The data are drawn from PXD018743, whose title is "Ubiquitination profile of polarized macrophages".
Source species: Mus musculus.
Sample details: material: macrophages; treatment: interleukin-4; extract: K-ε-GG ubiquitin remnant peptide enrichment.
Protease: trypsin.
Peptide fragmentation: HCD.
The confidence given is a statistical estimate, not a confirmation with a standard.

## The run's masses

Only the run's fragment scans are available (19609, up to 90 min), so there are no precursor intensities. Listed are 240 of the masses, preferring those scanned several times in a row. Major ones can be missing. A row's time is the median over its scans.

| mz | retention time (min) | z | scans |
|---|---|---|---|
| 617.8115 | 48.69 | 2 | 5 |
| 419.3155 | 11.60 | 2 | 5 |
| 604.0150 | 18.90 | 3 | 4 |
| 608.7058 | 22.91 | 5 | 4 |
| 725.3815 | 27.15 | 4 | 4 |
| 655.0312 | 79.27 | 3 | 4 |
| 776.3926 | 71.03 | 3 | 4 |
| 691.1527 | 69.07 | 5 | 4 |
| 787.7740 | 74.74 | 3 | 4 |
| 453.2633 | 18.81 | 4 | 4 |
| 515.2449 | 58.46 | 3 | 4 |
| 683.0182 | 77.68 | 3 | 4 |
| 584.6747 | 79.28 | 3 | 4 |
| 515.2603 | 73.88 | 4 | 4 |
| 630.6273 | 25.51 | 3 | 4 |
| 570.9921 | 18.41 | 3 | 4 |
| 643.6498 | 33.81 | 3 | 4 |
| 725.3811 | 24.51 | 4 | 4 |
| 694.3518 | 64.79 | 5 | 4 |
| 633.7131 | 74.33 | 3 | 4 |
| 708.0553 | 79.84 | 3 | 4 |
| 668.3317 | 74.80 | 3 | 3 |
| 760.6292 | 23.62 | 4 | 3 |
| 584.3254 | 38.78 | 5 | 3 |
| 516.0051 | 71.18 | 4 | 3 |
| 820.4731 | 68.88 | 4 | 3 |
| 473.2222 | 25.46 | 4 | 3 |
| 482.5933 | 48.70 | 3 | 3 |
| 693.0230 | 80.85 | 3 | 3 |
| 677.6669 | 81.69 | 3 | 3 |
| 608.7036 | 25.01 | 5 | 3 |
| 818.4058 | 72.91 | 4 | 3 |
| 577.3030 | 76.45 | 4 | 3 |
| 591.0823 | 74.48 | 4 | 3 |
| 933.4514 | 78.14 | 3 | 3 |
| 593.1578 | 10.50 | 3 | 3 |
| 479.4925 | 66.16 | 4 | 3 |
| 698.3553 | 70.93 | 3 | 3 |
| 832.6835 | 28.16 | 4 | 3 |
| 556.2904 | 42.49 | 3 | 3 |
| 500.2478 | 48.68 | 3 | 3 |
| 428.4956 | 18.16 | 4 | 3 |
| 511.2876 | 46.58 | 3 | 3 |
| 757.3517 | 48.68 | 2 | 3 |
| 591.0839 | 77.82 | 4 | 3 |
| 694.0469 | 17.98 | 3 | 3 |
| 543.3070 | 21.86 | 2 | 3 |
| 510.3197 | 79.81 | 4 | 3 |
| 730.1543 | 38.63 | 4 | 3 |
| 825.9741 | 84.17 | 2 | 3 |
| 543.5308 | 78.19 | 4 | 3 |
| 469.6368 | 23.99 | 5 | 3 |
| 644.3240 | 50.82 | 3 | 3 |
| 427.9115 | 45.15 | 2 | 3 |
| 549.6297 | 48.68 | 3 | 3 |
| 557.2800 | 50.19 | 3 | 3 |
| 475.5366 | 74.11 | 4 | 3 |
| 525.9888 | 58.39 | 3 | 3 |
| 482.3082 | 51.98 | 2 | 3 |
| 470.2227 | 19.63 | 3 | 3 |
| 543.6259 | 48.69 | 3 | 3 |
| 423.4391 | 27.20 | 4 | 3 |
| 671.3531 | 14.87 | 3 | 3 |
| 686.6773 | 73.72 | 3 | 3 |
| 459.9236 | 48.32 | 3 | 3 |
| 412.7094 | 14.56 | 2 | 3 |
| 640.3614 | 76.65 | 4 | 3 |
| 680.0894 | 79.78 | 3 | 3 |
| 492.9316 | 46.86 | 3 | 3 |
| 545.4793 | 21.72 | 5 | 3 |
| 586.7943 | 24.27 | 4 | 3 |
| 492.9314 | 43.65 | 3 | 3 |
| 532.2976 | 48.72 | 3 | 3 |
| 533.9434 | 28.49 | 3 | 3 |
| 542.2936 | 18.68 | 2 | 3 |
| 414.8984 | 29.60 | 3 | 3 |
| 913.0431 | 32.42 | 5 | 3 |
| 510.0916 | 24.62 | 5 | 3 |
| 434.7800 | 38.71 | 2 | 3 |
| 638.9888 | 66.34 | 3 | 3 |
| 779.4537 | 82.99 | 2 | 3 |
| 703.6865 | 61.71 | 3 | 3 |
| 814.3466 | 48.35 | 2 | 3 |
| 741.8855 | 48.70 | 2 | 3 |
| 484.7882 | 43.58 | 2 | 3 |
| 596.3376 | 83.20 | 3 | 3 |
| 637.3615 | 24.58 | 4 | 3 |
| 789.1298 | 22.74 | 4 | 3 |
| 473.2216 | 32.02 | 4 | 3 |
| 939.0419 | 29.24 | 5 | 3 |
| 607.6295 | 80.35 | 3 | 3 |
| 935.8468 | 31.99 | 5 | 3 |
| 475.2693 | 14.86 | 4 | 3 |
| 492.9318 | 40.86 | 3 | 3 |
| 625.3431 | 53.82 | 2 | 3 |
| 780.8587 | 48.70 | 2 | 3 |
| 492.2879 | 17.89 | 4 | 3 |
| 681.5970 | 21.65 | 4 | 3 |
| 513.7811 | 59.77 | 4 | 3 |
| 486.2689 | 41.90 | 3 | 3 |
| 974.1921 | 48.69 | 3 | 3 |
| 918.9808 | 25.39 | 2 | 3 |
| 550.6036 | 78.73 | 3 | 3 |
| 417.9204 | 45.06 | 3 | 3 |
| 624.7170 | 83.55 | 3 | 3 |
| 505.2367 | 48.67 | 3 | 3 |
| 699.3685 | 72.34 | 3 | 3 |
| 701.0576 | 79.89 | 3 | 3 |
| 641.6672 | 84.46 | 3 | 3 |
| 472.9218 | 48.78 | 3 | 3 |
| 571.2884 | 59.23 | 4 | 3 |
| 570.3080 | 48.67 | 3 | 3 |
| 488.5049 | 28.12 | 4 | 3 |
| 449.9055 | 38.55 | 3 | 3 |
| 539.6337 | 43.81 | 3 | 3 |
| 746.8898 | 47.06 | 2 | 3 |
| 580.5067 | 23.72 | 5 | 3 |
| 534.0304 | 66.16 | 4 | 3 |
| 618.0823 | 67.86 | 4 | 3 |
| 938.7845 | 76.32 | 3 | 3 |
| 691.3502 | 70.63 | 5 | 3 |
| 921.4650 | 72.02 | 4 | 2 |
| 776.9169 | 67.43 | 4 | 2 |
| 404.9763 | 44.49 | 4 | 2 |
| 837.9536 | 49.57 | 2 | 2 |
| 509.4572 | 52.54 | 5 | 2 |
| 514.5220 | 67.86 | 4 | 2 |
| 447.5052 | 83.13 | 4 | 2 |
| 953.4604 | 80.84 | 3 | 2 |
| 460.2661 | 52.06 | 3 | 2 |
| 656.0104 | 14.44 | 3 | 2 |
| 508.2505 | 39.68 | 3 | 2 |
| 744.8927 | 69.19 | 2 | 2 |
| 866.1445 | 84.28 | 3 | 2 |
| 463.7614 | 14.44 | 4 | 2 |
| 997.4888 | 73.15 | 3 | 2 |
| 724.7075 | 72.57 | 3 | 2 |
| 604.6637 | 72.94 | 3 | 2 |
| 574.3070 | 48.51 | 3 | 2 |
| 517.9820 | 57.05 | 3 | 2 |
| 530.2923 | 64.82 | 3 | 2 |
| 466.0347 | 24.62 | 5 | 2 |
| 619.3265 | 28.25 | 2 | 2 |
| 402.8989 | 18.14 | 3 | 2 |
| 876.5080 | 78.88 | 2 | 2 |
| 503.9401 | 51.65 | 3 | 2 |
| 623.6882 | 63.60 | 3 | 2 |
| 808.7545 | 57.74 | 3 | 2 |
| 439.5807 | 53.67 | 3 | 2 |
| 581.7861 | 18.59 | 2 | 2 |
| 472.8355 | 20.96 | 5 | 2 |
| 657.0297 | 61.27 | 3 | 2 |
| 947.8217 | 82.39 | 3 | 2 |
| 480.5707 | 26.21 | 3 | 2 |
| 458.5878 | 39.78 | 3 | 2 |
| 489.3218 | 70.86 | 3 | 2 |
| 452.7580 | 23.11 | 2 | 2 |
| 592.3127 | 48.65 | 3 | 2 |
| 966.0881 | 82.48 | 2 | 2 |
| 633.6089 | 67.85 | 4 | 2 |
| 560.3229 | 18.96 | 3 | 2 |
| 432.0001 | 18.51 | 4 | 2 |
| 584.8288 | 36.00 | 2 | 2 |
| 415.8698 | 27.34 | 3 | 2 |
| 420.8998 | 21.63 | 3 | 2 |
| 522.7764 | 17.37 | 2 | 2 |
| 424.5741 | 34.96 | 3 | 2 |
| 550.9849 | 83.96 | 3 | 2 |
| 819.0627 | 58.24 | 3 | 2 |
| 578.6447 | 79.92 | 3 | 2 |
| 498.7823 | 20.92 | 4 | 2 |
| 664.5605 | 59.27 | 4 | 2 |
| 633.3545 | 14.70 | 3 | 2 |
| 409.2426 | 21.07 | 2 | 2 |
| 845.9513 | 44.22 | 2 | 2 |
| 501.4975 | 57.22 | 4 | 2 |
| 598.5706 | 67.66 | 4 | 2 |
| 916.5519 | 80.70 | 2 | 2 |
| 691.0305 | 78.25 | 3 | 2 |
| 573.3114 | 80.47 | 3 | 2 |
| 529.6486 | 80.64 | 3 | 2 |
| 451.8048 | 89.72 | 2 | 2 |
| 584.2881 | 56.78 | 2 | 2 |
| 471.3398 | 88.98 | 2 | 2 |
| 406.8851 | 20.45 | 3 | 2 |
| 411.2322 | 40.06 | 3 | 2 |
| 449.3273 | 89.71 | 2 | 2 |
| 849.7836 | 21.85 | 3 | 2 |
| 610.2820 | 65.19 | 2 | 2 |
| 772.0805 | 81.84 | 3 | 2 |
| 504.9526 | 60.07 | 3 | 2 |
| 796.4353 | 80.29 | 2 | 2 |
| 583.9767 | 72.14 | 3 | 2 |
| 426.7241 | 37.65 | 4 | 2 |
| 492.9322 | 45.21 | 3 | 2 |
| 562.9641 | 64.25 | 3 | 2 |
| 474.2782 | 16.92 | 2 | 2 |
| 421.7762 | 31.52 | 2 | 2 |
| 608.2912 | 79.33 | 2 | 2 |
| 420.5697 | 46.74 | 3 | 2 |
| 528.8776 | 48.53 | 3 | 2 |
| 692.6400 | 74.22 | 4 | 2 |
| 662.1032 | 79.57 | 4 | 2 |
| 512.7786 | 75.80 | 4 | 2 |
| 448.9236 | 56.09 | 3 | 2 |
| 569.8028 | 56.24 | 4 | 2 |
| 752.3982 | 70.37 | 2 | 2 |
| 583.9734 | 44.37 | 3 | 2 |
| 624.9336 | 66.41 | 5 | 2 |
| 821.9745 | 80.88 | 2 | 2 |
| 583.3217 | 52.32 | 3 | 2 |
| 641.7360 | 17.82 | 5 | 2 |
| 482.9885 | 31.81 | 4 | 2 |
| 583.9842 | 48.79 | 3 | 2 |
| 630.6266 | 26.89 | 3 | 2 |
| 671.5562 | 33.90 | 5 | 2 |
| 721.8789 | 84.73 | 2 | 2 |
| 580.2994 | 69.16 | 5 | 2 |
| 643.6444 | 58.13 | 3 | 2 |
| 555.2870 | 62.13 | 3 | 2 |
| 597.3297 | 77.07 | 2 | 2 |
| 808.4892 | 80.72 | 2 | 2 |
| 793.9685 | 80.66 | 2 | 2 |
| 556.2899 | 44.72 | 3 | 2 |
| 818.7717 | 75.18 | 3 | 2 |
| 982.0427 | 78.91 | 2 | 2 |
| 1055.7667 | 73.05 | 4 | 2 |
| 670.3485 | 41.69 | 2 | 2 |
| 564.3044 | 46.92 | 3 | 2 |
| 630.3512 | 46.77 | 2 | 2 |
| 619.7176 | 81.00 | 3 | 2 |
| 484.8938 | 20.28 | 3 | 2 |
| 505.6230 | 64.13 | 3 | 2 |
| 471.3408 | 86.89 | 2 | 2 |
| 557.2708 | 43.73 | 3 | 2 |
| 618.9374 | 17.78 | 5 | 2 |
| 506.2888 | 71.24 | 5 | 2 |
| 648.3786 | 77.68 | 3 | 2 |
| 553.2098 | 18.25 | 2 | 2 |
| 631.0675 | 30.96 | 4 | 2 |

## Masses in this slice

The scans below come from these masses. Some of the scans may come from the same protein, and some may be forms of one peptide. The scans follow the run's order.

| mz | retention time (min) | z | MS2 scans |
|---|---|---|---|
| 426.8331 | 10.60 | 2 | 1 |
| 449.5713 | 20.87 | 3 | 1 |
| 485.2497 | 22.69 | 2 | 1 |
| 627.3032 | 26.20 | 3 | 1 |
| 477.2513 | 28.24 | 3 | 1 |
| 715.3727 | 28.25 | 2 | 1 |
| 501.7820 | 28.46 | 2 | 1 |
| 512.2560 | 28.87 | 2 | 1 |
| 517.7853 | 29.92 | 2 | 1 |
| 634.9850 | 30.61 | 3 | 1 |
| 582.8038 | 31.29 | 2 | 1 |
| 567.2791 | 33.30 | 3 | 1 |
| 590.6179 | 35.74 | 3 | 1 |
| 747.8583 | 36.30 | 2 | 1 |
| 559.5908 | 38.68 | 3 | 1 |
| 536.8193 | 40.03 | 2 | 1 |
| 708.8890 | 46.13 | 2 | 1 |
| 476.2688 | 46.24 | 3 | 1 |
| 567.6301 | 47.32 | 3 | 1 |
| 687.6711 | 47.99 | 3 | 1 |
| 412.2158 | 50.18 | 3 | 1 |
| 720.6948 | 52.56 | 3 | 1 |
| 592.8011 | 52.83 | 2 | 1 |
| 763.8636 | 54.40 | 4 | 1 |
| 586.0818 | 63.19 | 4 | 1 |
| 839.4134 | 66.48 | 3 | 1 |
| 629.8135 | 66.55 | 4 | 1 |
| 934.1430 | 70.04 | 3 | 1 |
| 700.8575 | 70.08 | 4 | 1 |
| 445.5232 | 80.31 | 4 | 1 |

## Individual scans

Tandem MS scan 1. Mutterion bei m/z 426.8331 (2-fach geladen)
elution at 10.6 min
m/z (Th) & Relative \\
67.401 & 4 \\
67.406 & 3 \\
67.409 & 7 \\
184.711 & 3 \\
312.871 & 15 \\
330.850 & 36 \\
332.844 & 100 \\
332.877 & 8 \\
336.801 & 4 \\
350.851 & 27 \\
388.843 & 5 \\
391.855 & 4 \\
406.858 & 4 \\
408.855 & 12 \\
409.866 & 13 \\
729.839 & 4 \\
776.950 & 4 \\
Peak labels: no assignments
Top hit: unknown

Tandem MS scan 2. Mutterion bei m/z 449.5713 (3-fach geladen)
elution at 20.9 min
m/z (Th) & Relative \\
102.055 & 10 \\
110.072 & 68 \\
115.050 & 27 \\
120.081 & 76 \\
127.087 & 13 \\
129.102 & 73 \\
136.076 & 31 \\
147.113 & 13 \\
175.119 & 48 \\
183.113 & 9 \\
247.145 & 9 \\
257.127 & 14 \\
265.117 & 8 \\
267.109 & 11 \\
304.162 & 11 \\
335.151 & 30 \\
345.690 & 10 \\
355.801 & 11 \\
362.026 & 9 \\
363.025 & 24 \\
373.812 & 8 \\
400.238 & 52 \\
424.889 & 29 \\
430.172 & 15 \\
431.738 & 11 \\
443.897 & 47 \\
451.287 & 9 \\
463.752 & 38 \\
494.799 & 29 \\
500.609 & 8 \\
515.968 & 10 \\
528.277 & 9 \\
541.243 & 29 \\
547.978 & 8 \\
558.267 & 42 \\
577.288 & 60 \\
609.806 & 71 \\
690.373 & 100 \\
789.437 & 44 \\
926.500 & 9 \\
Peak labels:
102.055  Imm-E
110.072  Imm-H
136.076  Imm-Y
175.119  y1
267.109  internal EH
335.151  y2
345.690  y4 2+
430.172  internal YEH
443.897  prec-NH3 3+
463.752  y6 2+
528.277  y7 2+
541.243  b4-NH3
558.267  b4
577.288  y3
609.806  y8 2+
690.373  y4
789.437  y5
926.500  y6
Top hit: KYEHVLK[GG]C[Carbamidomethyl]R (confidence 0.99)

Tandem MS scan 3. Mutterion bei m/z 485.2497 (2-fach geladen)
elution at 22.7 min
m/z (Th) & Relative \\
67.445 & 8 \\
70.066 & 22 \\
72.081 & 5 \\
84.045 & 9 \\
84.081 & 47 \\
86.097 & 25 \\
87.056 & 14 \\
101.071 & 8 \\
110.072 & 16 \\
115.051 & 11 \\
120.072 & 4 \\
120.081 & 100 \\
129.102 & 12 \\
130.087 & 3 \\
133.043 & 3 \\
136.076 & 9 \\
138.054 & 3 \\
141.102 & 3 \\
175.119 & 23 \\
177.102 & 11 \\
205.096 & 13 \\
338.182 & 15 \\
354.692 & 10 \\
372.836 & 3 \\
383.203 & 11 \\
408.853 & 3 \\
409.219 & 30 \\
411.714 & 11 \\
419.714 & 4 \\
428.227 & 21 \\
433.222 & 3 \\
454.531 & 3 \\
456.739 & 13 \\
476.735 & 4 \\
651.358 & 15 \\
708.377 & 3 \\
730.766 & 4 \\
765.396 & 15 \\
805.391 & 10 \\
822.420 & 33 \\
Peak labels:
87.056  Imm-N
120.081  Imm-F
136.076  Imm-Y
175.119  y1
177.102  a2
205.096  b2
338.182  y2
383.203  y5 2+
409.219  y3
411.714  y6 2+
428.227  internal NK[GG]A
476.735  prec-NH3 2+
651.358  y4
765.396  y5
805.391  y6-NH3
822.420  y6
Top hit: FGNK[GG]AYR (confidence 0.99)

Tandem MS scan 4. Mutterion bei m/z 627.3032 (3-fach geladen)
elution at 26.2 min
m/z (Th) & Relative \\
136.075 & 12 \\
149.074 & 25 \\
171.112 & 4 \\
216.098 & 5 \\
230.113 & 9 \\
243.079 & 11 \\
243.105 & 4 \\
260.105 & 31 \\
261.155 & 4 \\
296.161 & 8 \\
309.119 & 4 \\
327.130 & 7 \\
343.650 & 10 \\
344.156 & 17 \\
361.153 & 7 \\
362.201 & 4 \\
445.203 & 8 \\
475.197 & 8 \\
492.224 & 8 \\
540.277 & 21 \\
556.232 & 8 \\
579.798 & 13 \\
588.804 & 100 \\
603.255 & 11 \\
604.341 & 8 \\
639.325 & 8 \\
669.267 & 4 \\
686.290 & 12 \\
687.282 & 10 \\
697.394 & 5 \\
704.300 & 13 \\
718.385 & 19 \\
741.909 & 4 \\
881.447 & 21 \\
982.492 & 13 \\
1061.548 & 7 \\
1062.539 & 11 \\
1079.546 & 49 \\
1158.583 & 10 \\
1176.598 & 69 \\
Peak labels:
136.075  Imm-Y
216.098  internal TN
230.113  internal QT
243.079  b2-NH3
260.105  b2
261.155  y2
296.161  internal TPP
344.156  internal QTN
361.153  b3
362.201  y3
445.203  internal TNQT
475.197  b4
540.277  y8 2+
579.798  y9-H2O 2+
588.804  y9 2+
603.255  b5
604.341  y4
639.325  y10 2+
686.290  b6-H2O
687.282  b6-NH3
704.300  b6
718.385  y5
881.447  y6
982.492  y7
1079.546  y8
1158.583  y9-H2O
1176.598  y9
Top hit: MQTNQTPPTYNK[GG]TNK (confidence 0.99)

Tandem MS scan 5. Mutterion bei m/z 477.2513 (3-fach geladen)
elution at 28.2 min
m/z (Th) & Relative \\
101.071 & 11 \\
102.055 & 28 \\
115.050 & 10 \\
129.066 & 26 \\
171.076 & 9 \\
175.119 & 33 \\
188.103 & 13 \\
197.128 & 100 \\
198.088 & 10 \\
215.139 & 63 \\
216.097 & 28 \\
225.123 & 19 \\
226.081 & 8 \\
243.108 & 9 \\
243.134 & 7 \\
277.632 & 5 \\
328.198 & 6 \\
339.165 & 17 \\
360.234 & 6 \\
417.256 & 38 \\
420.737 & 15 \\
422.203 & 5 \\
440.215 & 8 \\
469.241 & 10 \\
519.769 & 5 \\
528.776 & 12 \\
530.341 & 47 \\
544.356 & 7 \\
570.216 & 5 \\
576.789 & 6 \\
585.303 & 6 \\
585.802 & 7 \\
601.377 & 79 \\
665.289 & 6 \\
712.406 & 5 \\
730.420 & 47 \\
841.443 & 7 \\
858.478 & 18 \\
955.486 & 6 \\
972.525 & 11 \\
Peak labels:
101.071  Imm-Q
102.055  a1
175.119  y1
188.103  internal NT-CO
198.088  internal NT-H2O
215.139  a2
216.097  internal NT
225.123  b2-H2O
243.108  internal NQ
243.134  b2
339.165  b3-H2O
417.256  y2
420.737  y6-H2O 2+
440.215  b4-H2O
528.776  y8-NH3 2+
530.341  y3
585.303  y9-H2O 2+
585.802  y9-NH3 2+
601.377  y4
712.406  y5-H2O
730.420  y5
858.478  y6
955.486  y7-NH3
972.525  y7
Top hit: EINTNQEALK[GG]R (confidence 0.99)

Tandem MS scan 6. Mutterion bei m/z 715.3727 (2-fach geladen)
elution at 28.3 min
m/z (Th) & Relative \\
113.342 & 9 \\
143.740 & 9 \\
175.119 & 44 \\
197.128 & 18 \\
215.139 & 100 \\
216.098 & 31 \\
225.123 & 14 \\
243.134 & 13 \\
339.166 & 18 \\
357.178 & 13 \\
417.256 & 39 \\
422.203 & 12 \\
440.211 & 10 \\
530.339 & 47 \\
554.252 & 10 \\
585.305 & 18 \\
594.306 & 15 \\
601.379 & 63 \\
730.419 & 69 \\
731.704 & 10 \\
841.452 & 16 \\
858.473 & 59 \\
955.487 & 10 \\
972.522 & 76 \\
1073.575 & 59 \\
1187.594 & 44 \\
Same neutral mass as scan 5, at another charge and at about the same time. Shared peaks include that scan's b2, y1, y2, y3, y4, y5, y6 and y7.
Peak labels:
175.119  y1
215.139  a2
216.098  internal NT
225.123  b2-H2O
243.134  b2
339.166  b3-H2O
357.178  b3
417.256  y2
440.211  b4-H2O
530.339  y3
554.252  b5-H2O
585.305  y9-H2O 2+
594.306  y9 2+
601.379  y4
730.419  y5
841.452  y6-NH3
858.473  y6
955.487  y7-NH3
972.522  y7
1073.575  y8
1187.594  y9
Top hit: EINTNQEALK[GG]R (confidence 0.99)

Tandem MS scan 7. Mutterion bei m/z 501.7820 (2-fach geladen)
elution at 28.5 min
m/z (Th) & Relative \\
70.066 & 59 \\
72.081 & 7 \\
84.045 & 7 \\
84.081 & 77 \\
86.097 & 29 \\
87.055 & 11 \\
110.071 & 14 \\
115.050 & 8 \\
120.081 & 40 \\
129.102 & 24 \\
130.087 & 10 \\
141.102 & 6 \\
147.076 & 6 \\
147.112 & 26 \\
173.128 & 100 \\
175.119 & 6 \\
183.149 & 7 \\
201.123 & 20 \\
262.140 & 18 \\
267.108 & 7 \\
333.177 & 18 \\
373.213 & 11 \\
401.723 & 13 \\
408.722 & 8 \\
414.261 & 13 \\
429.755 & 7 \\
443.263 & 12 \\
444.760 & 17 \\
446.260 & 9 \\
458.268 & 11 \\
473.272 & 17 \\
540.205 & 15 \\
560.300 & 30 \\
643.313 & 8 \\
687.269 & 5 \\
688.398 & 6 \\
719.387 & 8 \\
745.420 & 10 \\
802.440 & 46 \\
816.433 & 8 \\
Peak labels:
84.081  Imm-K-NH3
86.097  Imm-L/I
87.055  Imm-N
129.102  y1-H2O
130.087  y1-NH3
147.112  y1
173.128  a2
201.123  b2
262.140  y2
333.177  y3
401.723  y6 2+
443.263  b3
446.260  y4
458.268  y7 2+
560.300  y5
802.440  y6
Top hit: SLK[GG]NLADK (confidence 0.99)

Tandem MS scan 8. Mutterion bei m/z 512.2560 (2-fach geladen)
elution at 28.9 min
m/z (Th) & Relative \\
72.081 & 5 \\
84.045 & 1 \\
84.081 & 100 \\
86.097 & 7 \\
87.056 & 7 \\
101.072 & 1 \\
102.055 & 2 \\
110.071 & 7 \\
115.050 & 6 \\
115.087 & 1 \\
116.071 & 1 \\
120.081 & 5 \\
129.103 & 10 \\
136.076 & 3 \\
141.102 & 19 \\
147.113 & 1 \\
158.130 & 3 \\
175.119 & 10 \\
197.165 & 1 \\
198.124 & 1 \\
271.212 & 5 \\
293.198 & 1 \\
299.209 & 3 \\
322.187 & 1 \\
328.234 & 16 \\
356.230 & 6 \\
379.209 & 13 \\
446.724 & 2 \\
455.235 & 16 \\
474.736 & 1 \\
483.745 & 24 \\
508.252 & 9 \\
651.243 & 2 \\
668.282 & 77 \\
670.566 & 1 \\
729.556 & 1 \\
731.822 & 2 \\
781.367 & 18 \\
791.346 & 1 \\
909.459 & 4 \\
Peak labels:
84.045  Imm-E-H2O
86.097  Imm-L/I
102.055  Imm-E
120.081  Imm-F
175.119  y1
322.187  y2
328.234  a2
356.230  b2
379.209  y3
508.252  y4
668.282  y5
781.367  y6
Top hit: K[GG]IC[Carbamidomethyl]EGFR (confidence 0.99)

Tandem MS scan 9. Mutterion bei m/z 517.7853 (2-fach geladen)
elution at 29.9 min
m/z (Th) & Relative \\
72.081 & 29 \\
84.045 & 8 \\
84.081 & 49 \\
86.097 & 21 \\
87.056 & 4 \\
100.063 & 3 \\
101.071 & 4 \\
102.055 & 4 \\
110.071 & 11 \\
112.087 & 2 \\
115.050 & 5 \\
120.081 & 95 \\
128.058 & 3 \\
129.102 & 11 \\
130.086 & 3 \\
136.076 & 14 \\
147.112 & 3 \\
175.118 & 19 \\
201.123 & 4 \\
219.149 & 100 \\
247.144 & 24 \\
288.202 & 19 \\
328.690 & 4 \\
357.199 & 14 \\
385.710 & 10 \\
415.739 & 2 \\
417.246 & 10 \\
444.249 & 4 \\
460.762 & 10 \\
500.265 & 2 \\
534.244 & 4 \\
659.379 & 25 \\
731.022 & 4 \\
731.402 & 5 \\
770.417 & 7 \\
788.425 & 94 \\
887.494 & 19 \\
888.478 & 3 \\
Peak labels:
72.081  Imm-V
84.045  Imm-E-H2O
86.097  Imm-L/I
102.055  Imm-E
112.087  Imm-R-NH3
120.081  Imm-F
175.118  y1
219.149  a2
247.144  b2
288.202  y2
385.710  y5-H2O 2+
417.246  y3
444.249  y6 2+
659.379  y4
770.417  y5-H2O
788.425  y5
887.494  y6
Top hit: FVEK[GG]EIR (confidence 0.99)

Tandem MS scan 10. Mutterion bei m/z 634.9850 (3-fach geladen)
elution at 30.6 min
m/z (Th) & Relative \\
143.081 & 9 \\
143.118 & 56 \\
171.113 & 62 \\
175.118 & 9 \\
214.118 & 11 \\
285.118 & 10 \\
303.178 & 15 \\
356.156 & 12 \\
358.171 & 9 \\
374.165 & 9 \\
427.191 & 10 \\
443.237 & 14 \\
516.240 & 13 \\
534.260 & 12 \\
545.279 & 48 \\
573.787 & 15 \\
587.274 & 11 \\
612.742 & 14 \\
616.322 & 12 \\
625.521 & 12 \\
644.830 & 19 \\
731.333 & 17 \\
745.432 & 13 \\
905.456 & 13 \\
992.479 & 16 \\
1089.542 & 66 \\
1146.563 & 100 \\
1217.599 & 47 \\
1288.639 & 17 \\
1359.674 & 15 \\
Peak labels:
143.081  internal AA
143.118  a2
171.113  b2
175.118  y1
214.118  internal AAA
303.178  y3
545.279  y9 2+
573.787  y10 2+
644.830  y12 2+
745.432  y6
905.456  y7
992.479  y8
1089.542  y9
1146.563  y10
1217.599  y11
1288.639  y12
1359.674  y13
Top hit: VASGSAAAAAGPSC[Carbamidomethyl]SLK[GG]AGR (confidence 0.99)

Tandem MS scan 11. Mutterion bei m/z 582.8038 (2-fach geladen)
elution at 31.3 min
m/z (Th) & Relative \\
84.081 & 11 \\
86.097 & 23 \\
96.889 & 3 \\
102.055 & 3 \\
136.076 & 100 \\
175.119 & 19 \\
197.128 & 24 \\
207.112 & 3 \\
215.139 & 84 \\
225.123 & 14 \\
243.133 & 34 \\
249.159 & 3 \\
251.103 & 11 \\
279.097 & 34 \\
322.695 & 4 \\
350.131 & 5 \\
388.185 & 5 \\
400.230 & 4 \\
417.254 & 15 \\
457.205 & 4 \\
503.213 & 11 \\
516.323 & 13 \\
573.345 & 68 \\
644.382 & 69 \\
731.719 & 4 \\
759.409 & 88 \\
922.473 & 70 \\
Peak labels:
86.097  Imm-L/I
102.055  a1
136.076  Imm-Y
175.119  y1
215.139  a2
225.123  b2-H2O
243.133  b2
251.103  internal YD-CO
279.097  internal YD
322.695  y5 2+
350.131  internal YDA
388.185  b3-H2O
400.230  y2-NH3
417.254  y2
503.213  b4-H2O
516.323  y3
573.345  y4
644.382  y5
759.409  y6
922.473  y7
Top hit: ELYDAGVK[GG]R (confidence 0.99)

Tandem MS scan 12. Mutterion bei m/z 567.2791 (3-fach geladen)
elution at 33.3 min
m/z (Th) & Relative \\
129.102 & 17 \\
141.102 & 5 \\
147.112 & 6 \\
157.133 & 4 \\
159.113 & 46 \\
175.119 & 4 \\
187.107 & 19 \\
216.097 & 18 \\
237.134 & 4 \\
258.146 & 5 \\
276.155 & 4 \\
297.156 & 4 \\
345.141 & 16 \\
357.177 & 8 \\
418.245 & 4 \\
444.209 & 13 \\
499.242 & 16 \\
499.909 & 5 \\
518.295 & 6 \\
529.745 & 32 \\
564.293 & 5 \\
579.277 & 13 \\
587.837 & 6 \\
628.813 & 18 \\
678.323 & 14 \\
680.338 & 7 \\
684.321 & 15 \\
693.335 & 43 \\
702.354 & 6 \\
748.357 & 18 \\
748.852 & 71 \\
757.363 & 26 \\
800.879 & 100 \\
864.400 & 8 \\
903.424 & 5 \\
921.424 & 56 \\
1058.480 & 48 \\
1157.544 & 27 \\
Peak labels:
129.102  y1-H2O
147.112  y1
159.113  a2
187.107  b2
216.097  internal SQ
237.134  internal VH
258.146  y2-H2O
276.155  y2
297.156  b3-H2O
345.141  internal SQE
357.177  internal QEV
444.209  b4
518.295  y3
529.745  y7 2+
579.277  y8 2+
628.813  y9 2+
678.323  y4
693.335  y10 2+
748.357  y11-H2O 2+
748.852  y11-NH3 2+
757.363  y11 2+
800.879  y12 2+
864.400  y5
921.424  y6
1058.480  y7
1157.544  y8
Top hit: VSQEVVHGWC[Carbamidomethyl]K[GG]EK (confidence 0.99)

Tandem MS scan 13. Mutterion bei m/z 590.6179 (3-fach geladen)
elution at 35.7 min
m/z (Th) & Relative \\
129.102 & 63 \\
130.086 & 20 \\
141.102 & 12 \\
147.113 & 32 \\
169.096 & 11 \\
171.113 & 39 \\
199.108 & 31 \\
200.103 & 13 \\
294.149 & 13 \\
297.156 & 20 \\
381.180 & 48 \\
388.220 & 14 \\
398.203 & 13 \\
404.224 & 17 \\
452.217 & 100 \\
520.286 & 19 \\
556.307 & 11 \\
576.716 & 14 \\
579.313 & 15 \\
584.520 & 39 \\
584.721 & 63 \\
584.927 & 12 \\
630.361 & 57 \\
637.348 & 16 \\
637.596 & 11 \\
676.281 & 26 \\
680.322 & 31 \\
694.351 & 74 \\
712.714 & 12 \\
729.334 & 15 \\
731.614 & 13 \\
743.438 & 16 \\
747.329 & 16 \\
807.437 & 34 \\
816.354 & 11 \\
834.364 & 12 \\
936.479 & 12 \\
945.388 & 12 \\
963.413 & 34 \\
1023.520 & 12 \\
Peak labels:
129.102  y1-H2O
130.086  y1-NH3
141.102  internal PA-CO
147.113  y1
169.096  internal PA
171.113  a2
199.108  b2
200.103  internal AQ
294.149  y2
297.156  internal PAQ
381.180  y3
388.220  y4-CH4SO
398.203  b4
404.224  y6 2+
452.217  y4
556.307  internal ELK[GG]A
694.351  y5
743.438  y6-CH4SO
747.329  b7
807.437  y6
816.354  b8-H2O
834.364  b8
936.479  y7
945.388  b9-H2O
963.413  b9
1023.520  y8
Top hit: TPAQYDASELK[GG]ASM[Oxidation]K (confidence 0.98)

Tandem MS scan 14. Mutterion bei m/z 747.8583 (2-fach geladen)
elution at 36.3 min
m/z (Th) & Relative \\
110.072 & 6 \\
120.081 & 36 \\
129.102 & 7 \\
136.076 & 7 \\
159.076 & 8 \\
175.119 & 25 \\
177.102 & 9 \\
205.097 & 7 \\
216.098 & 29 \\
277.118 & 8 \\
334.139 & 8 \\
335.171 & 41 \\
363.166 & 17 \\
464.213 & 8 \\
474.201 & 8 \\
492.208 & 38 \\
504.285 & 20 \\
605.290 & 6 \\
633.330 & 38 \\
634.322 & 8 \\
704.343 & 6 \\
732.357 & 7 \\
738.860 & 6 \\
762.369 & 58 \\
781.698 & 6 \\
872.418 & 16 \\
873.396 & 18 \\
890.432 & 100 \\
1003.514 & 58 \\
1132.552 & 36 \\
Peak labels:
120.081  Imm-F
159.076  b2
175.119  y1
177.102  internal GF-CO
205.097  internal GF
216.098  b3
277.118  internal FE
334.139  internal GFE
335.171  a4
363.166  b4
464.213  a5
474.201  b5-H2O
492.208  b5
504.285  y3
605.290  b6
633.330  y4
738.860  prec-H2O 2+
762.369  y5
872.418  y6-H2O
873.396  y6-NH3
890.432  y6
1003.514  y7
1132.552  y8
Top hit: TGGFEIQEESK[GG]R (confidence 0.90)

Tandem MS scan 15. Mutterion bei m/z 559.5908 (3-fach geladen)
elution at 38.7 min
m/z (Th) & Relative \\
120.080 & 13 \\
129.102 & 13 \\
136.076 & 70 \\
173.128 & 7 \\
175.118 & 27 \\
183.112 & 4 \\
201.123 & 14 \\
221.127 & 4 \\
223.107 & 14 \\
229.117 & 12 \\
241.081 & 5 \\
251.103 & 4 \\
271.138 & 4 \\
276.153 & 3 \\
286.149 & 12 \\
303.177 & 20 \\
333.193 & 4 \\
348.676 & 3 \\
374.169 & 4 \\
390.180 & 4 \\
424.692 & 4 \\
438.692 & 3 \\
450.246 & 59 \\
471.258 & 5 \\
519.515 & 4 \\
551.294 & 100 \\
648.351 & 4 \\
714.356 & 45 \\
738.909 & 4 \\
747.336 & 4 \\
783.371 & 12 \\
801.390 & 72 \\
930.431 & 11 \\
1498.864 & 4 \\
Peak labels:
120.080  Imm-F
136.076  Imm-Y
175.118  y1
201.123  a2
223.107  internal SY-CO
229.117  b2
251.103  internal SY
276.153  y4 2+
286.149  y2-NH3
303.177  y2
348.676  y5-H2O 2+
374.169  b5 2+
390.180  internal K[GG]M[Oxidation]
438.692  b6 2+
450.246  y3
471.258  b3
551.294  y4
714.356  y5
747.336  b5
783.371  y6-H2O
801.390  y6
930.431  y7
Top hit: LDK[GG]M[Oxidation]EESYTFQR (confidence 0.99)

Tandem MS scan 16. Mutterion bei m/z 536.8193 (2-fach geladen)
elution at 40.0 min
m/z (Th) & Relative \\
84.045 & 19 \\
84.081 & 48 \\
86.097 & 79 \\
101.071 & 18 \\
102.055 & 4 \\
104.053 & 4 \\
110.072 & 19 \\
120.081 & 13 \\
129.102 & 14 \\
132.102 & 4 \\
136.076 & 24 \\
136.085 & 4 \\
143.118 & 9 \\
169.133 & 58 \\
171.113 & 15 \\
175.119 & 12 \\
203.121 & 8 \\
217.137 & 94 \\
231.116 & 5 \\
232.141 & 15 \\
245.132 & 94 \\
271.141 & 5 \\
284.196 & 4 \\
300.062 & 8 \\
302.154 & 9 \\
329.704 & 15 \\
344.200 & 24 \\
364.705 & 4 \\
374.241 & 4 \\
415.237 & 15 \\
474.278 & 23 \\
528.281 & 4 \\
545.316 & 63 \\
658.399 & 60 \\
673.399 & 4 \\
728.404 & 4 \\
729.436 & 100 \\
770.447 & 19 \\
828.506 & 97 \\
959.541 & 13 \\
Peak labels:
86.097  Imm-L/I
104.053  Imm-M
143.118  internal VA-CO
171.113  internal VA
175.119  y1
203.121  internal MV-CO
217.137  a2
231.116  internal MV
232.141  y2
245.132  b2
284.196  internal VAL
302.154  internal MVA
329.704  y5 2+
344.200  b3
415.237  b4
474.278  y3
545.316  y4
658.399  y5
729.436  y6
828.506  y7
959.541  y8
Top hit: LMVALAK[GG]GR (confidence 0.99)

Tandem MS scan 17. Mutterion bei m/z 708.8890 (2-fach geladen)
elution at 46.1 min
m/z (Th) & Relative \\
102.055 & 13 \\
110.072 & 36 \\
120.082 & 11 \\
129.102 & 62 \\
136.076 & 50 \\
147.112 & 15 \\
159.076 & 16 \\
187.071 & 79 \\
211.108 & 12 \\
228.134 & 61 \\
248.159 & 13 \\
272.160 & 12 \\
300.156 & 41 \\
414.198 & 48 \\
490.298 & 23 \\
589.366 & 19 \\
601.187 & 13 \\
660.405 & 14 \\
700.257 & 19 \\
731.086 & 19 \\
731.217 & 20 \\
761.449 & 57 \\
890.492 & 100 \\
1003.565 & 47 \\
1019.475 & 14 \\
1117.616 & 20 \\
Peak labels:
102.055  Imm-E
129.102  y1-H2O
147.112  y1
159.076  a2
187.071  b2
228.134  internal LN
248.159  y2
272.160  a3
300.156  b3
414.198  b4
490.298  y3
589.366  y4
660.405  y5
761.449  y6
890.492  y7
1003.565  y8
1117.616  y9
Top hit: DALNIETAVK[GG]TK (confidence 0.99)

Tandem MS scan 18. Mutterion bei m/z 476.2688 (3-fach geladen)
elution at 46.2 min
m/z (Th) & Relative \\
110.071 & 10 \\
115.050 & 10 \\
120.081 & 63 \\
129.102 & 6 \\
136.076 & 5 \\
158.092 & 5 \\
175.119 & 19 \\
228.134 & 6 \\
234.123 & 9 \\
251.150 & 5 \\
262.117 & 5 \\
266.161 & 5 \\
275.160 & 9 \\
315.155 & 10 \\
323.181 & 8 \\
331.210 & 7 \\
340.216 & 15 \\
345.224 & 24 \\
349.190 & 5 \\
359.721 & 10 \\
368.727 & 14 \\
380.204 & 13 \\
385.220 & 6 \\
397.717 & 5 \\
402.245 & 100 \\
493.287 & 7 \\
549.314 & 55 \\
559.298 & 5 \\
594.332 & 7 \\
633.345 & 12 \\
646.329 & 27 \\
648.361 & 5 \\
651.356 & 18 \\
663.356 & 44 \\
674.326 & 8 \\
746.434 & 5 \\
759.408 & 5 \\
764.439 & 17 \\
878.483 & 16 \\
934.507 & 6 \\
Peak labels:
110.071  Imm-H
115.050  internal GG
120.081  Imm-F
158.092  y1-NH3
175.119  y1
228.134  internal LN
234.123  internal NF-CO
251.150  internal HL
262.117  internal NF
275.160  y5 2+
345.224  y3
380.204  b2
385.220  y4-NH3
402.245  y4
493.287  b3
549.314  y5
633.345  b5-H2O
646.329  y6-NH3
651.356  b5
663.356  y6
746.434  b6-H2O
759.408  y7-NH3
764.439  b6
878.483  b7
934.507  y9
Top hit: K[GG]HLGTLNFGGIR (confidence 0.99)

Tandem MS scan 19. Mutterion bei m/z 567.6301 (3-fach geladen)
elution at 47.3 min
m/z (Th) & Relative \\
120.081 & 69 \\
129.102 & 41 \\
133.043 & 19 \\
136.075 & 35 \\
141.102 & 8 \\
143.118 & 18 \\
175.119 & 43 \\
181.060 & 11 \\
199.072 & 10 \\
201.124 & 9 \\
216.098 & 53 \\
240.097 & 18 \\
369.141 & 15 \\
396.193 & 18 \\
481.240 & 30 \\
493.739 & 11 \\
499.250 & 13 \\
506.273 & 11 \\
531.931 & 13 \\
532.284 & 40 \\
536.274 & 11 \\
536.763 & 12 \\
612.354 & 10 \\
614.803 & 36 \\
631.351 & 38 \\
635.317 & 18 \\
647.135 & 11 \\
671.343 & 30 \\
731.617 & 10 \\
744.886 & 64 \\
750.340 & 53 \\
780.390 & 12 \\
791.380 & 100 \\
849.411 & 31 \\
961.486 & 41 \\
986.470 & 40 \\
Peak labels:
133.043  Imm-C(cam)
175.119  y1
240.097  b2-NH3
369.141  b3-NH3
396.193  y5 2+
499.250  b4
532.284  y3
536.274  y8-H2O 2+
536.763  y8-NH3 2+
631.351  y4
780.390  b7-NH3
791.380  y5
961.486  y7
Top hit: QQELIQGIC[Carbamidomethyl]VK[GG]DR (confidence 0.98)

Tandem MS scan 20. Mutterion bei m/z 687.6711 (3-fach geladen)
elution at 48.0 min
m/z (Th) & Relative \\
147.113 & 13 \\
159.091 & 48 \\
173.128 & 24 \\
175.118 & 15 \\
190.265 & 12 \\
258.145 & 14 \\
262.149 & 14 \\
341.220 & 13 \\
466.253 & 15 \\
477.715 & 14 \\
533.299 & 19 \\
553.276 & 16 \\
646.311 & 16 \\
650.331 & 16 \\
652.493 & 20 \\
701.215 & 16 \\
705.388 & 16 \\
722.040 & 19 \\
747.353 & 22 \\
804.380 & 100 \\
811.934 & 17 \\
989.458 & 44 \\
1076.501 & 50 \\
Peak labels:
147.113  y1
159.091  Imm-W
258.145  y2-H2O
646.311  y5
747.353  y6
804.380  y7
989.458  y9
1076.501  y10
Top hit: EK[GG]NLWSLSGQGTNQQEK (confidence 0.90)

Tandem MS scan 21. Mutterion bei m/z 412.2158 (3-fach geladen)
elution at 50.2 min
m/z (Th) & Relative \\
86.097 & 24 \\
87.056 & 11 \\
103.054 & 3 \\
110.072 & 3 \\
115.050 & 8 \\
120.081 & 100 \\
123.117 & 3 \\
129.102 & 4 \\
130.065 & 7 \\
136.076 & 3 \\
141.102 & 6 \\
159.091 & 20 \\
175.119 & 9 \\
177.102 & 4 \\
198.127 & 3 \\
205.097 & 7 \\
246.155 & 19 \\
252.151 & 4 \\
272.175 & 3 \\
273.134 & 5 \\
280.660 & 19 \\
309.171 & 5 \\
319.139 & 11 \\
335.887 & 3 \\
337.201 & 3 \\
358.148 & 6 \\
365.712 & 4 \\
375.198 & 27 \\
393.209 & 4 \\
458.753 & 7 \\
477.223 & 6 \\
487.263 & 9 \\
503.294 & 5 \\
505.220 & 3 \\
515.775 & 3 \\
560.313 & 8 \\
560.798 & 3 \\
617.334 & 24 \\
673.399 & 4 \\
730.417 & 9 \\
Peak labels:
86.097  Imm-L/I
87.056  Imm-N
120.081  Imm-F
159.091  Imm-W
175.119  y1
177.102  a2
205.097  b2
246.155  y2
309.171  y4 2+
319.139  b3
358.148  internal GNW
365.712  y5 2+
375.198  y3
458.753  y6 2+
477.223  a4
505.220  b4
515.775  y7 2+
617.334  y4
730.417  y5
Top hit: FGNWLK[GG]EAR (confidence 0.99)

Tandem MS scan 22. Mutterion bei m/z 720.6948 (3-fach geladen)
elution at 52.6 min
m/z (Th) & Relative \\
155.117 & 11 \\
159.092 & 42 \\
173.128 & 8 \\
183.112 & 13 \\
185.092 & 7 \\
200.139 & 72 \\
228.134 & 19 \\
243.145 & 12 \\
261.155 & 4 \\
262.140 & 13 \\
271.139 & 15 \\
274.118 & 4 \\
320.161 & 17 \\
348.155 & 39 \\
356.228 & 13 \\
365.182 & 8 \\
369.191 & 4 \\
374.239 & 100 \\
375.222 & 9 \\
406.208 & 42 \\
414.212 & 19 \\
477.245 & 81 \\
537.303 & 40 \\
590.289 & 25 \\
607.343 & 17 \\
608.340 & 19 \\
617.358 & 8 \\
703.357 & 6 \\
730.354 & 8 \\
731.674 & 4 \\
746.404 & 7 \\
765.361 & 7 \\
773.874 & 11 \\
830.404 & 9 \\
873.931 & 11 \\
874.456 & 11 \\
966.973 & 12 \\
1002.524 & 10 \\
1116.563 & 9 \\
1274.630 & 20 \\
Peak labels:
159.092  Imm-W
200.139  a2
228.134  b2
262.140  y2
375.222  y3
414.212  b3
617.358  y4
730.354  y12 2+
746.404  y5
765.361  y13-NH3 2+
773.874  y13 2+
873.931  y15 2+
874.456  y6
966.973  y16 2+
1002.524  y7
1116.563  y8
1274.630  y10
Top hit: NLWSLSGQGTNQQEK[GG]LDK (confidence 0.99)

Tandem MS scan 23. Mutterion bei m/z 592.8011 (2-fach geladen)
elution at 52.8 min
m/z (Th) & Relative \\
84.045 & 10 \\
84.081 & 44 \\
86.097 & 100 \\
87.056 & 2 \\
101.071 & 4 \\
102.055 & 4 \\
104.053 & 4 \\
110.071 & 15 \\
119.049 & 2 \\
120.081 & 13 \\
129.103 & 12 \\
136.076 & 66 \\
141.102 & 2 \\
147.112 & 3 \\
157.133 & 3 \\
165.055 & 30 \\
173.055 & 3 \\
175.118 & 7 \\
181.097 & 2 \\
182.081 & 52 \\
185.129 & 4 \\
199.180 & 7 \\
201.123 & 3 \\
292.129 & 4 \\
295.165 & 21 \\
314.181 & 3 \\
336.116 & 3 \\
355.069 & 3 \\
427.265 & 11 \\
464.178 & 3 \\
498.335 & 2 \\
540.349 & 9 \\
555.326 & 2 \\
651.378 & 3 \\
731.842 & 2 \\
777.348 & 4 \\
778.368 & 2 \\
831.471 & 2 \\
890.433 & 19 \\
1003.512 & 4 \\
Peak labels:
84.045  Imm-Q-NH3
86.097  Imm-L/I
101.071  Imm-Q
136.076  Imm-Y
157.133  internal AL-CO
173.055  b2
182.081  y1
185.129  internal AL
292.129  internal YQ
295.165  y2
314.181  internal K[GG]A
336.116  b3
427.265  internal K[GG]AL
464.178  b4
540.349  internal K[GG]ALL
555.326  internal QK[GG]AL
777.348  b6
890.433  b7
1003.512  b8
Top hit: GDYQK[GG]ALLY (confidence 0.99)

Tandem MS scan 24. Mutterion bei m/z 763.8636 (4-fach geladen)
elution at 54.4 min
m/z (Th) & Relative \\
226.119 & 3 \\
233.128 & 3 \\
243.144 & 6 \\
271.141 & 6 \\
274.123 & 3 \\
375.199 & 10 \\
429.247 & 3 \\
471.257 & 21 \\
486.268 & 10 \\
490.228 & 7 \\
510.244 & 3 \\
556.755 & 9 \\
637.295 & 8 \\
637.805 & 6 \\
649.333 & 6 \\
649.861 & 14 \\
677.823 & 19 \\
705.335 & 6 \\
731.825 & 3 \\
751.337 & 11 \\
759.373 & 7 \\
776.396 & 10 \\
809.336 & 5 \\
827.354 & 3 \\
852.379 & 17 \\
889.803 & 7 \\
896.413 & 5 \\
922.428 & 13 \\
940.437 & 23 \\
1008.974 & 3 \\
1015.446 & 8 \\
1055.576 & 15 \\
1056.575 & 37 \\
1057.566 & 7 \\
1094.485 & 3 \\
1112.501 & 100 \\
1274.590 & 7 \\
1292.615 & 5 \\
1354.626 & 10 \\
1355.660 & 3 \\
Peak labels:
375.199  y3
429.247  internal SVK[GG]
486.268  internal GSVK[GG]
490.228  y4
510.244  b10-H2O 2+
556.755  y9 2+
637.295  y5
637.805  b13-H2O 2+
677.823  y10 2+
751.337  y6
852.379  y7
922.428  b9-H2O
940.437  b9
1015.446  y8
1094.485  y9-H2O
1112.501  y9
1274.590  b13-H2O
1292.615  b13
Top hit: LSLEGDHSTPPSAYGSVK[GG]PYTNFDAER (confidence 0.90)

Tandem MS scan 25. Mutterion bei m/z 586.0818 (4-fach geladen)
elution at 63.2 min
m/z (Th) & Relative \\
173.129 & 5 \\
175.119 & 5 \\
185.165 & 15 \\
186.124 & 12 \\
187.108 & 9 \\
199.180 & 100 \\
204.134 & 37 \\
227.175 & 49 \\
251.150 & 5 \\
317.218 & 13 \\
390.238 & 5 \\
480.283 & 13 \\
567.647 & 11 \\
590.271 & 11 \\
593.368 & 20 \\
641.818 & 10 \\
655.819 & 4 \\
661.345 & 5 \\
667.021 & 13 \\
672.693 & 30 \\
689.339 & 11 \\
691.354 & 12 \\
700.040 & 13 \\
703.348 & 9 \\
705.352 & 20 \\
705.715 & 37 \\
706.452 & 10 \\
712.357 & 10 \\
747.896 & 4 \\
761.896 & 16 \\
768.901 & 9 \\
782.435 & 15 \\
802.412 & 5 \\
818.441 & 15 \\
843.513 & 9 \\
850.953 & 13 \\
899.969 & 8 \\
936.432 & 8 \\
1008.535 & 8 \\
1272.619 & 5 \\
Peak labels:
186.124  y2-H2O
187.108  y2-NH3
199.180  a2
204.134  y2
227.175  b2
251.150  internal HI
317.218  y3
390.238  internal ILY
480.283  y4
567.647  y14 3+
593.368  y5
672.693  y17 3+
705.715  y18 3+
706.452  y6
782.435  y13 2+
818.441  b14 2+
843.513  y7
850.953  y14 2+
899.969  y15-NH3 2+
1008.535  y17 2+
Top hit: LLVSLDHHIIENNHILYLGK (confidence 0.99)

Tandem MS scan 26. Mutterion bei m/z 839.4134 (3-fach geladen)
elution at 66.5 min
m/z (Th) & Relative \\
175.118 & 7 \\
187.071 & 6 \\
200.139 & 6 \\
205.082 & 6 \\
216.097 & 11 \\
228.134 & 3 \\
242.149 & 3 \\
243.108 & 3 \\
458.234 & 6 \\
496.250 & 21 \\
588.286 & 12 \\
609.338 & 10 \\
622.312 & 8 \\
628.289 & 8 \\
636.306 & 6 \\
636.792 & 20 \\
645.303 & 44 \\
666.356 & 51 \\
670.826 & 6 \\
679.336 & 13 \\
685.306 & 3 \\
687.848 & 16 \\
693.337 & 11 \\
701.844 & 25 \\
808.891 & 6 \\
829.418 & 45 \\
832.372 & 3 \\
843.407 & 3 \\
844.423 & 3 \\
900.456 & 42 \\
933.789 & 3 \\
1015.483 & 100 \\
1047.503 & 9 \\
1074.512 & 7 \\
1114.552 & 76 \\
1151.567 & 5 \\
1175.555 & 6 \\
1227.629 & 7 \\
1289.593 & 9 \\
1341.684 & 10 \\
Peak labels:
175.118  y1
187.071  internal DA
200.139  internal NI-CO
216.097  b2
228.134  internal NI
243.108  internal QN
458.234  b3
496.250  y4
588.286  b9 2+
609.338  y5
636.792  b10-NH3 2+
645.303  b10 2+
666.356  y6
693.337  b11-NH3 2+
701.844  b11 2+
808.891  b13 2+
829.418  y7
843.407  b6
900.456  y8
1015.483  y9
1047.503  b8
1114.552  y10
1175.555  b9
1227.629  y11
1289.593  b10
1341.684  y12
Top hit: TNK[GG]FTHGFQNIVDAYGIGTYR (confidence 0.99)

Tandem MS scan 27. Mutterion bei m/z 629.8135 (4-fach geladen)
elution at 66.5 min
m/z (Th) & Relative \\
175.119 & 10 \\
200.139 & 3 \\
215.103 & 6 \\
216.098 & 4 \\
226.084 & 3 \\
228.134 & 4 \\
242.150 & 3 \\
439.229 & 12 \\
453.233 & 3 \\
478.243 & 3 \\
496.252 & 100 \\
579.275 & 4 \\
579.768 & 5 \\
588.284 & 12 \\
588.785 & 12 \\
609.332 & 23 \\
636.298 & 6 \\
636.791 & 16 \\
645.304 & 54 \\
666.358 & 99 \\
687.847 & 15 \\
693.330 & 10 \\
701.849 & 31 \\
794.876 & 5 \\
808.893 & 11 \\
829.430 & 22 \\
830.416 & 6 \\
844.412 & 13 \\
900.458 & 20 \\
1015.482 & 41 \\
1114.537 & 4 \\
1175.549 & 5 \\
The same neutral mass as scan 26, at another charge and at about the same time. Recurring here: scan 26's b13 2+, y1, y4, y5, y6, y7, y8 and y9.
Peak labels:
175.119  y1
200.139  internal NI-CO
215.103  internal VD
216.098  b2
228.134  internal NI
439.229  y3
478.243  y4-H2O
496.252  y4
579.275  b9-H2O 2+
579.768  b9-NH3 2+
588.284  b9 2+
588.785  b9 2+ isotope
609.332  y5
636.298  b10-H2O 2+
636.791  b10-NH3 2+
645.304  b10 2+
666.358  y6
701.849  b11 2+
808.893  b13 2+
829.430  y7
844.412  b14 2+
900.458  y8
1015.482  y9
1175.549  b9
Top hit: TNK[GG]FTHGFQNIVDAYGIGTYR (confidence 0.99)

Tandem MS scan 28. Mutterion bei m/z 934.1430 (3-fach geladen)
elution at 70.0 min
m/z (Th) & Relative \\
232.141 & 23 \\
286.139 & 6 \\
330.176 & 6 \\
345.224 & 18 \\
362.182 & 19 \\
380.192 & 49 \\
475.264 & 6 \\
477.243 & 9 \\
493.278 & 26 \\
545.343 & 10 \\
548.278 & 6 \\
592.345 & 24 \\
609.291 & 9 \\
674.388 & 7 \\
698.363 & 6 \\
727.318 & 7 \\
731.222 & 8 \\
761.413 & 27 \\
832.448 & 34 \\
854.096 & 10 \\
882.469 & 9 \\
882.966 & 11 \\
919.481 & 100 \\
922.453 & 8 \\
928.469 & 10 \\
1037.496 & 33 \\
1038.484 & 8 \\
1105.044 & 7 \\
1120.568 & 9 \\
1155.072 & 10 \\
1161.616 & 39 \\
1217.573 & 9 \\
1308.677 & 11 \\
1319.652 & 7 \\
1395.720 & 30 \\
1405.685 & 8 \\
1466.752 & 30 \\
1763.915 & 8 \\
Peak labels:
232.141  y2
330.176  internal K[GG]S
345.224  y3
362.182  b3-H2O
380.192  b3
475.264  b4-H2O
477.243  internal SFK[GG]
493.278  b4
545.343  y5
548.278  internal ASFK[GG]
592.345  b5
609.291  b11-H2O 2+
674.388  y6
698.363  y12 2+
761.413  y7
832.448  y8
882.469  y16 2+
882.966  y16 2+ isotope
919.481  y9
922.453  b8
928.469  prec-NH3 3+
1037.496  b9
1105.044  y20 2+
1161.616  y10
1217.573  b11-H2O
1308.677  y11
1395.720  y12
1405.685  b13
1466.752  y13
1763.915  y16
Top hit: EIHLVSNEDPTVASFK[GG]SASESILGR (confidence 0.99)

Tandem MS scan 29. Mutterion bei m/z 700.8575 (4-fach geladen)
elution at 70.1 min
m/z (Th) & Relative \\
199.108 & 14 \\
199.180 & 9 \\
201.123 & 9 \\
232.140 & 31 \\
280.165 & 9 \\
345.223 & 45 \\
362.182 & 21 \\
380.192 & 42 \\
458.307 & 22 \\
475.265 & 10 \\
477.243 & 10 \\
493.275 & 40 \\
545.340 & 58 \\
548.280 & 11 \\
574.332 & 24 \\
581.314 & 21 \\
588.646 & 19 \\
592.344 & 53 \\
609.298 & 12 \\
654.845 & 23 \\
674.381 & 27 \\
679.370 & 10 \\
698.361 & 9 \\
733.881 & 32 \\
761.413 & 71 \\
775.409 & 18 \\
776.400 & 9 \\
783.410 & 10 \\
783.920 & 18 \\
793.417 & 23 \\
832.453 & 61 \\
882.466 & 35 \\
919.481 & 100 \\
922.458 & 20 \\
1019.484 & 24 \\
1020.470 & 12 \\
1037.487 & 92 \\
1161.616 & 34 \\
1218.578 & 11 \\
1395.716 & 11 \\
Same neutral mass as scan 28, at another charge and at about the same time. The peaks in common include that scan's y6, y7, y8, y9, y10, y12, y12 2+ and y16 2+.
Peak labels:
199.108  internal PT
201.123  internal TV
232.140  y2
345.223  y3
362.182  b3-H2O
380.192  b3
458.307  y4
475.265  b4-H2O
477.243  internal SFK[GG]
493.275  b4
545.340  y5
548.280  internal ASFK[GG]
574.332  b5-H2O
581.314  y10 2+
588.646  y16 3+
592.344  b5
609.298  b11-H2O 2+
654.845  y11 2+
674.381  y6
679.370  b6
698.361  y12 2+
733.881  y13 2+
761.413  y7
775.409  b7-H2O
783.410  y14 2+
793.417  b7
832.453  y8
882.466  y16 2+
919.481  y9
922.458  b8
1019.484  b9-H2O
1037.487  b9
1161.616  y10
1395.716  y12
Top hit: EIHLVSNEDPTVASFK[GG]SASESILGR (confidence 0.99)

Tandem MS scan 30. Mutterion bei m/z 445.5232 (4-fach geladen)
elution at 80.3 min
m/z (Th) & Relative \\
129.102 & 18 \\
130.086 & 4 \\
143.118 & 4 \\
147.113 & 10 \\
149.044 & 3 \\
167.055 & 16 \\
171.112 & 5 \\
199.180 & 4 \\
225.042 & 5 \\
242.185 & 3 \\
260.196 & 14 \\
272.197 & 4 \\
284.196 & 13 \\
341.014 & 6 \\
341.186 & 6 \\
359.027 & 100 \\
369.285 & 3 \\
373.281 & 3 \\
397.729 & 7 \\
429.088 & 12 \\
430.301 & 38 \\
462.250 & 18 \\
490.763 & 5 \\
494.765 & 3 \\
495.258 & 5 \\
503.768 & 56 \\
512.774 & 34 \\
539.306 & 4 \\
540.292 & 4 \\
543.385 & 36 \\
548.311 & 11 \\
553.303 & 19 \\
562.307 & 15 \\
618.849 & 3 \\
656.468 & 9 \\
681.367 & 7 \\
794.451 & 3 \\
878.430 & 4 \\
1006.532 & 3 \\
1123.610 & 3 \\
Peak labels:
129.102  y1-H2O
130.086  y1-NH3
143.118  internal LG-CO
147.113  y1
171.112  internal LG
242.185  y2-H2O
260.196  y2
272.197  y5 2+
284.196  internal ILG
341.186  b7 2+
373.281  y3
397.729  b8 2+
430.301  y4
462.250  b9 2+
503.768  b10-H2O 2+
512.774  b10 2+
543.385  y5
553.303  b11-H2O 2+
562.307  b11 2+
618.849  b12 2+
656.468  y6
681.367  b7
794.451  b8
1006.532  b10-H2O
1123.610  b11
Top hit: KSALSGHLETVILGLLK (confidence 0.99)

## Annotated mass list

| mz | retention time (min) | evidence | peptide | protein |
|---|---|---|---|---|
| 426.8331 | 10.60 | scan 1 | no label | - |
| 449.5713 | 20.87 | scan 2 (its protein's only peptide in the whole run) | KYEHVLK[GG]C[Carbamidomethyl]R | Ep400 (rests on one peptide) |
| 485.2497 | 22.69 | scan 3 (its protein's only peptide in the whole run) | FGNK[GG]AYR | Ptpa (rests on one peptide) |
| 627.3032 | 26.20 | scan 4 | MQTNQTPPTYNK[GG]TNK | Atp6v0a1 |
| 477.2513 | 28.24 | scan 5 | EINTNQEALK[GG]R | Atp6v0a1 |
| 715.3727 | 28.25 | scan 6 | EINTNQEALK[GG]R | Atp6v0a1 |
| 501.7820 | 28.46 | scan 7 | SLK[GG]NLADK | Parp9 |
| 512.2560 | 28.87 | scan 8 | K[GG]IC[Carbamidomethyl]EGFR | Atp6v0a1 |
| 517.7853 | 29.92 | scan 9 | FVEK[GG]EIR | Atp6v0a1 |
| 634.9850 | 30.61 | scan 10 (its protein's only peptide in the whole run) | VASGSAAAAAGPSC[Carbamidomethyl]SLK[GG]AGR | Id1 (rests on one peptide) |
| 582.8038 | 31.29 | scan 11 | ELYDAGVK[GG]R | Anxa2 |
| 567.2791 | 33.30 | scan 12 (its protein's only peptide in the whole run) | VSQEVVHGWC[Carbamidomethyl]K[GG]EK | Rab7b (rests on one peptide) |
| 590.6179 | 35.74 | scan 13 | TPAQYDASELK[GG]ASM[Oxidation]K | Anxa2 |
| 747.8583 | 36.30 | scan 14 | TGGFEIQEESK[GG]R | Parp9 |
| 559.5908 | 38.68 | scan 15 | LDK[GG]M[Oxidation]EESYTFQR | Parp9 |
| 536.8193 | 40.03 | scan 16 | LMVALAK[GG]GR | Anxa2 |
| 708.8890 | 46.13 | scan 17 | DALNIETAVK[GG]TK | Anxa2 |
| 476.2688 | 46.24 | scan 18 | K[GG]HLGTLNFGGIR | Atp6v0a1 |
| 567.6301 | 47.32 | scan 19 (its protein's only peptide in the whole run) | QQELIQGIC[Carbamidomethyl]VK[GG]DR | Sfxn2 (rests on one peptide) |
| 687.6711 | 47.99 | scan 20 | EK[GG]NLWSLSGQGTNQQEK | Parp9 |
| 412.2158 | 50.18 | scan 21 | FGNWLK[GG]EAR | Iars1 |
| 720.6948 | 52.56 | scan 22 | NLWSLSGQGTNQQEK[GG]LDK | Parp9 |
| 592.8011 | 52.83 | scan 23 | GDYQK[GG]ALLY | Anxa2 |
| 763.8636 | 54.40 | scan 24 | LSLEGDHSTPPSAYGSVK[GG]PYTNFDAER | Anxa2 |
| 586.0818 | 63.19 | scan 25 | LLVSLDHHIIENNHILYLGK | Parp9 |
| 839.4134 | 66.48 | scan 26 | TNK[GG]FTHGFQNIVDAYGIGTYR | Atp6v0a1 |
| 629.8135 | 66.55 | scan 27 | TNK[GG]FTHGFQNIVDAYGIGTYR | Atp6v0a1 |
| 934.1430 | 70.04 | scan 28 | EIHLVSNEDPTVASFK[GG]SASESILGR | Parp9 |
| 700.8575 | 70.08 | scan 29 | EIHLVSNEDPTVASFK[GG]SASESILGR | Parp9 |
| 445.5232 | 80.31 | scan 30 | KSALSGHLETVILGLLK | Anxa2 |

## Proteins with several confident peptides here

- Scans 4, 5, 6, 8, 9, 18, 26 and 27: 6 peptides of V-type proton ATPase 116 kDa subunit a 1 (Atp6v0a1, Q9Z1G4). These scans cover residues 67-73, 110-120, 242-248, 362-394 and 674-685 of its 839 residues.
- Scans 7, 14, 15, 20, 22, 25, 28 and 29: 7 peptides of Protein mono-ADP-ribosyltransferase PARP9 (Parp9, Q8CAS9). These scans cover residues 158-169, 276-300, 545-564, 624-652 and 748-755 of its 866 residues.
- Scans 11, 13, 16, 17, 23, 24 and 30: 7 peptides of Annexin A2 (Anxa2, P07356). These scans cover residues 11-49, 88-119, 170-178, 197-205 and 325-333 of its 339 residues.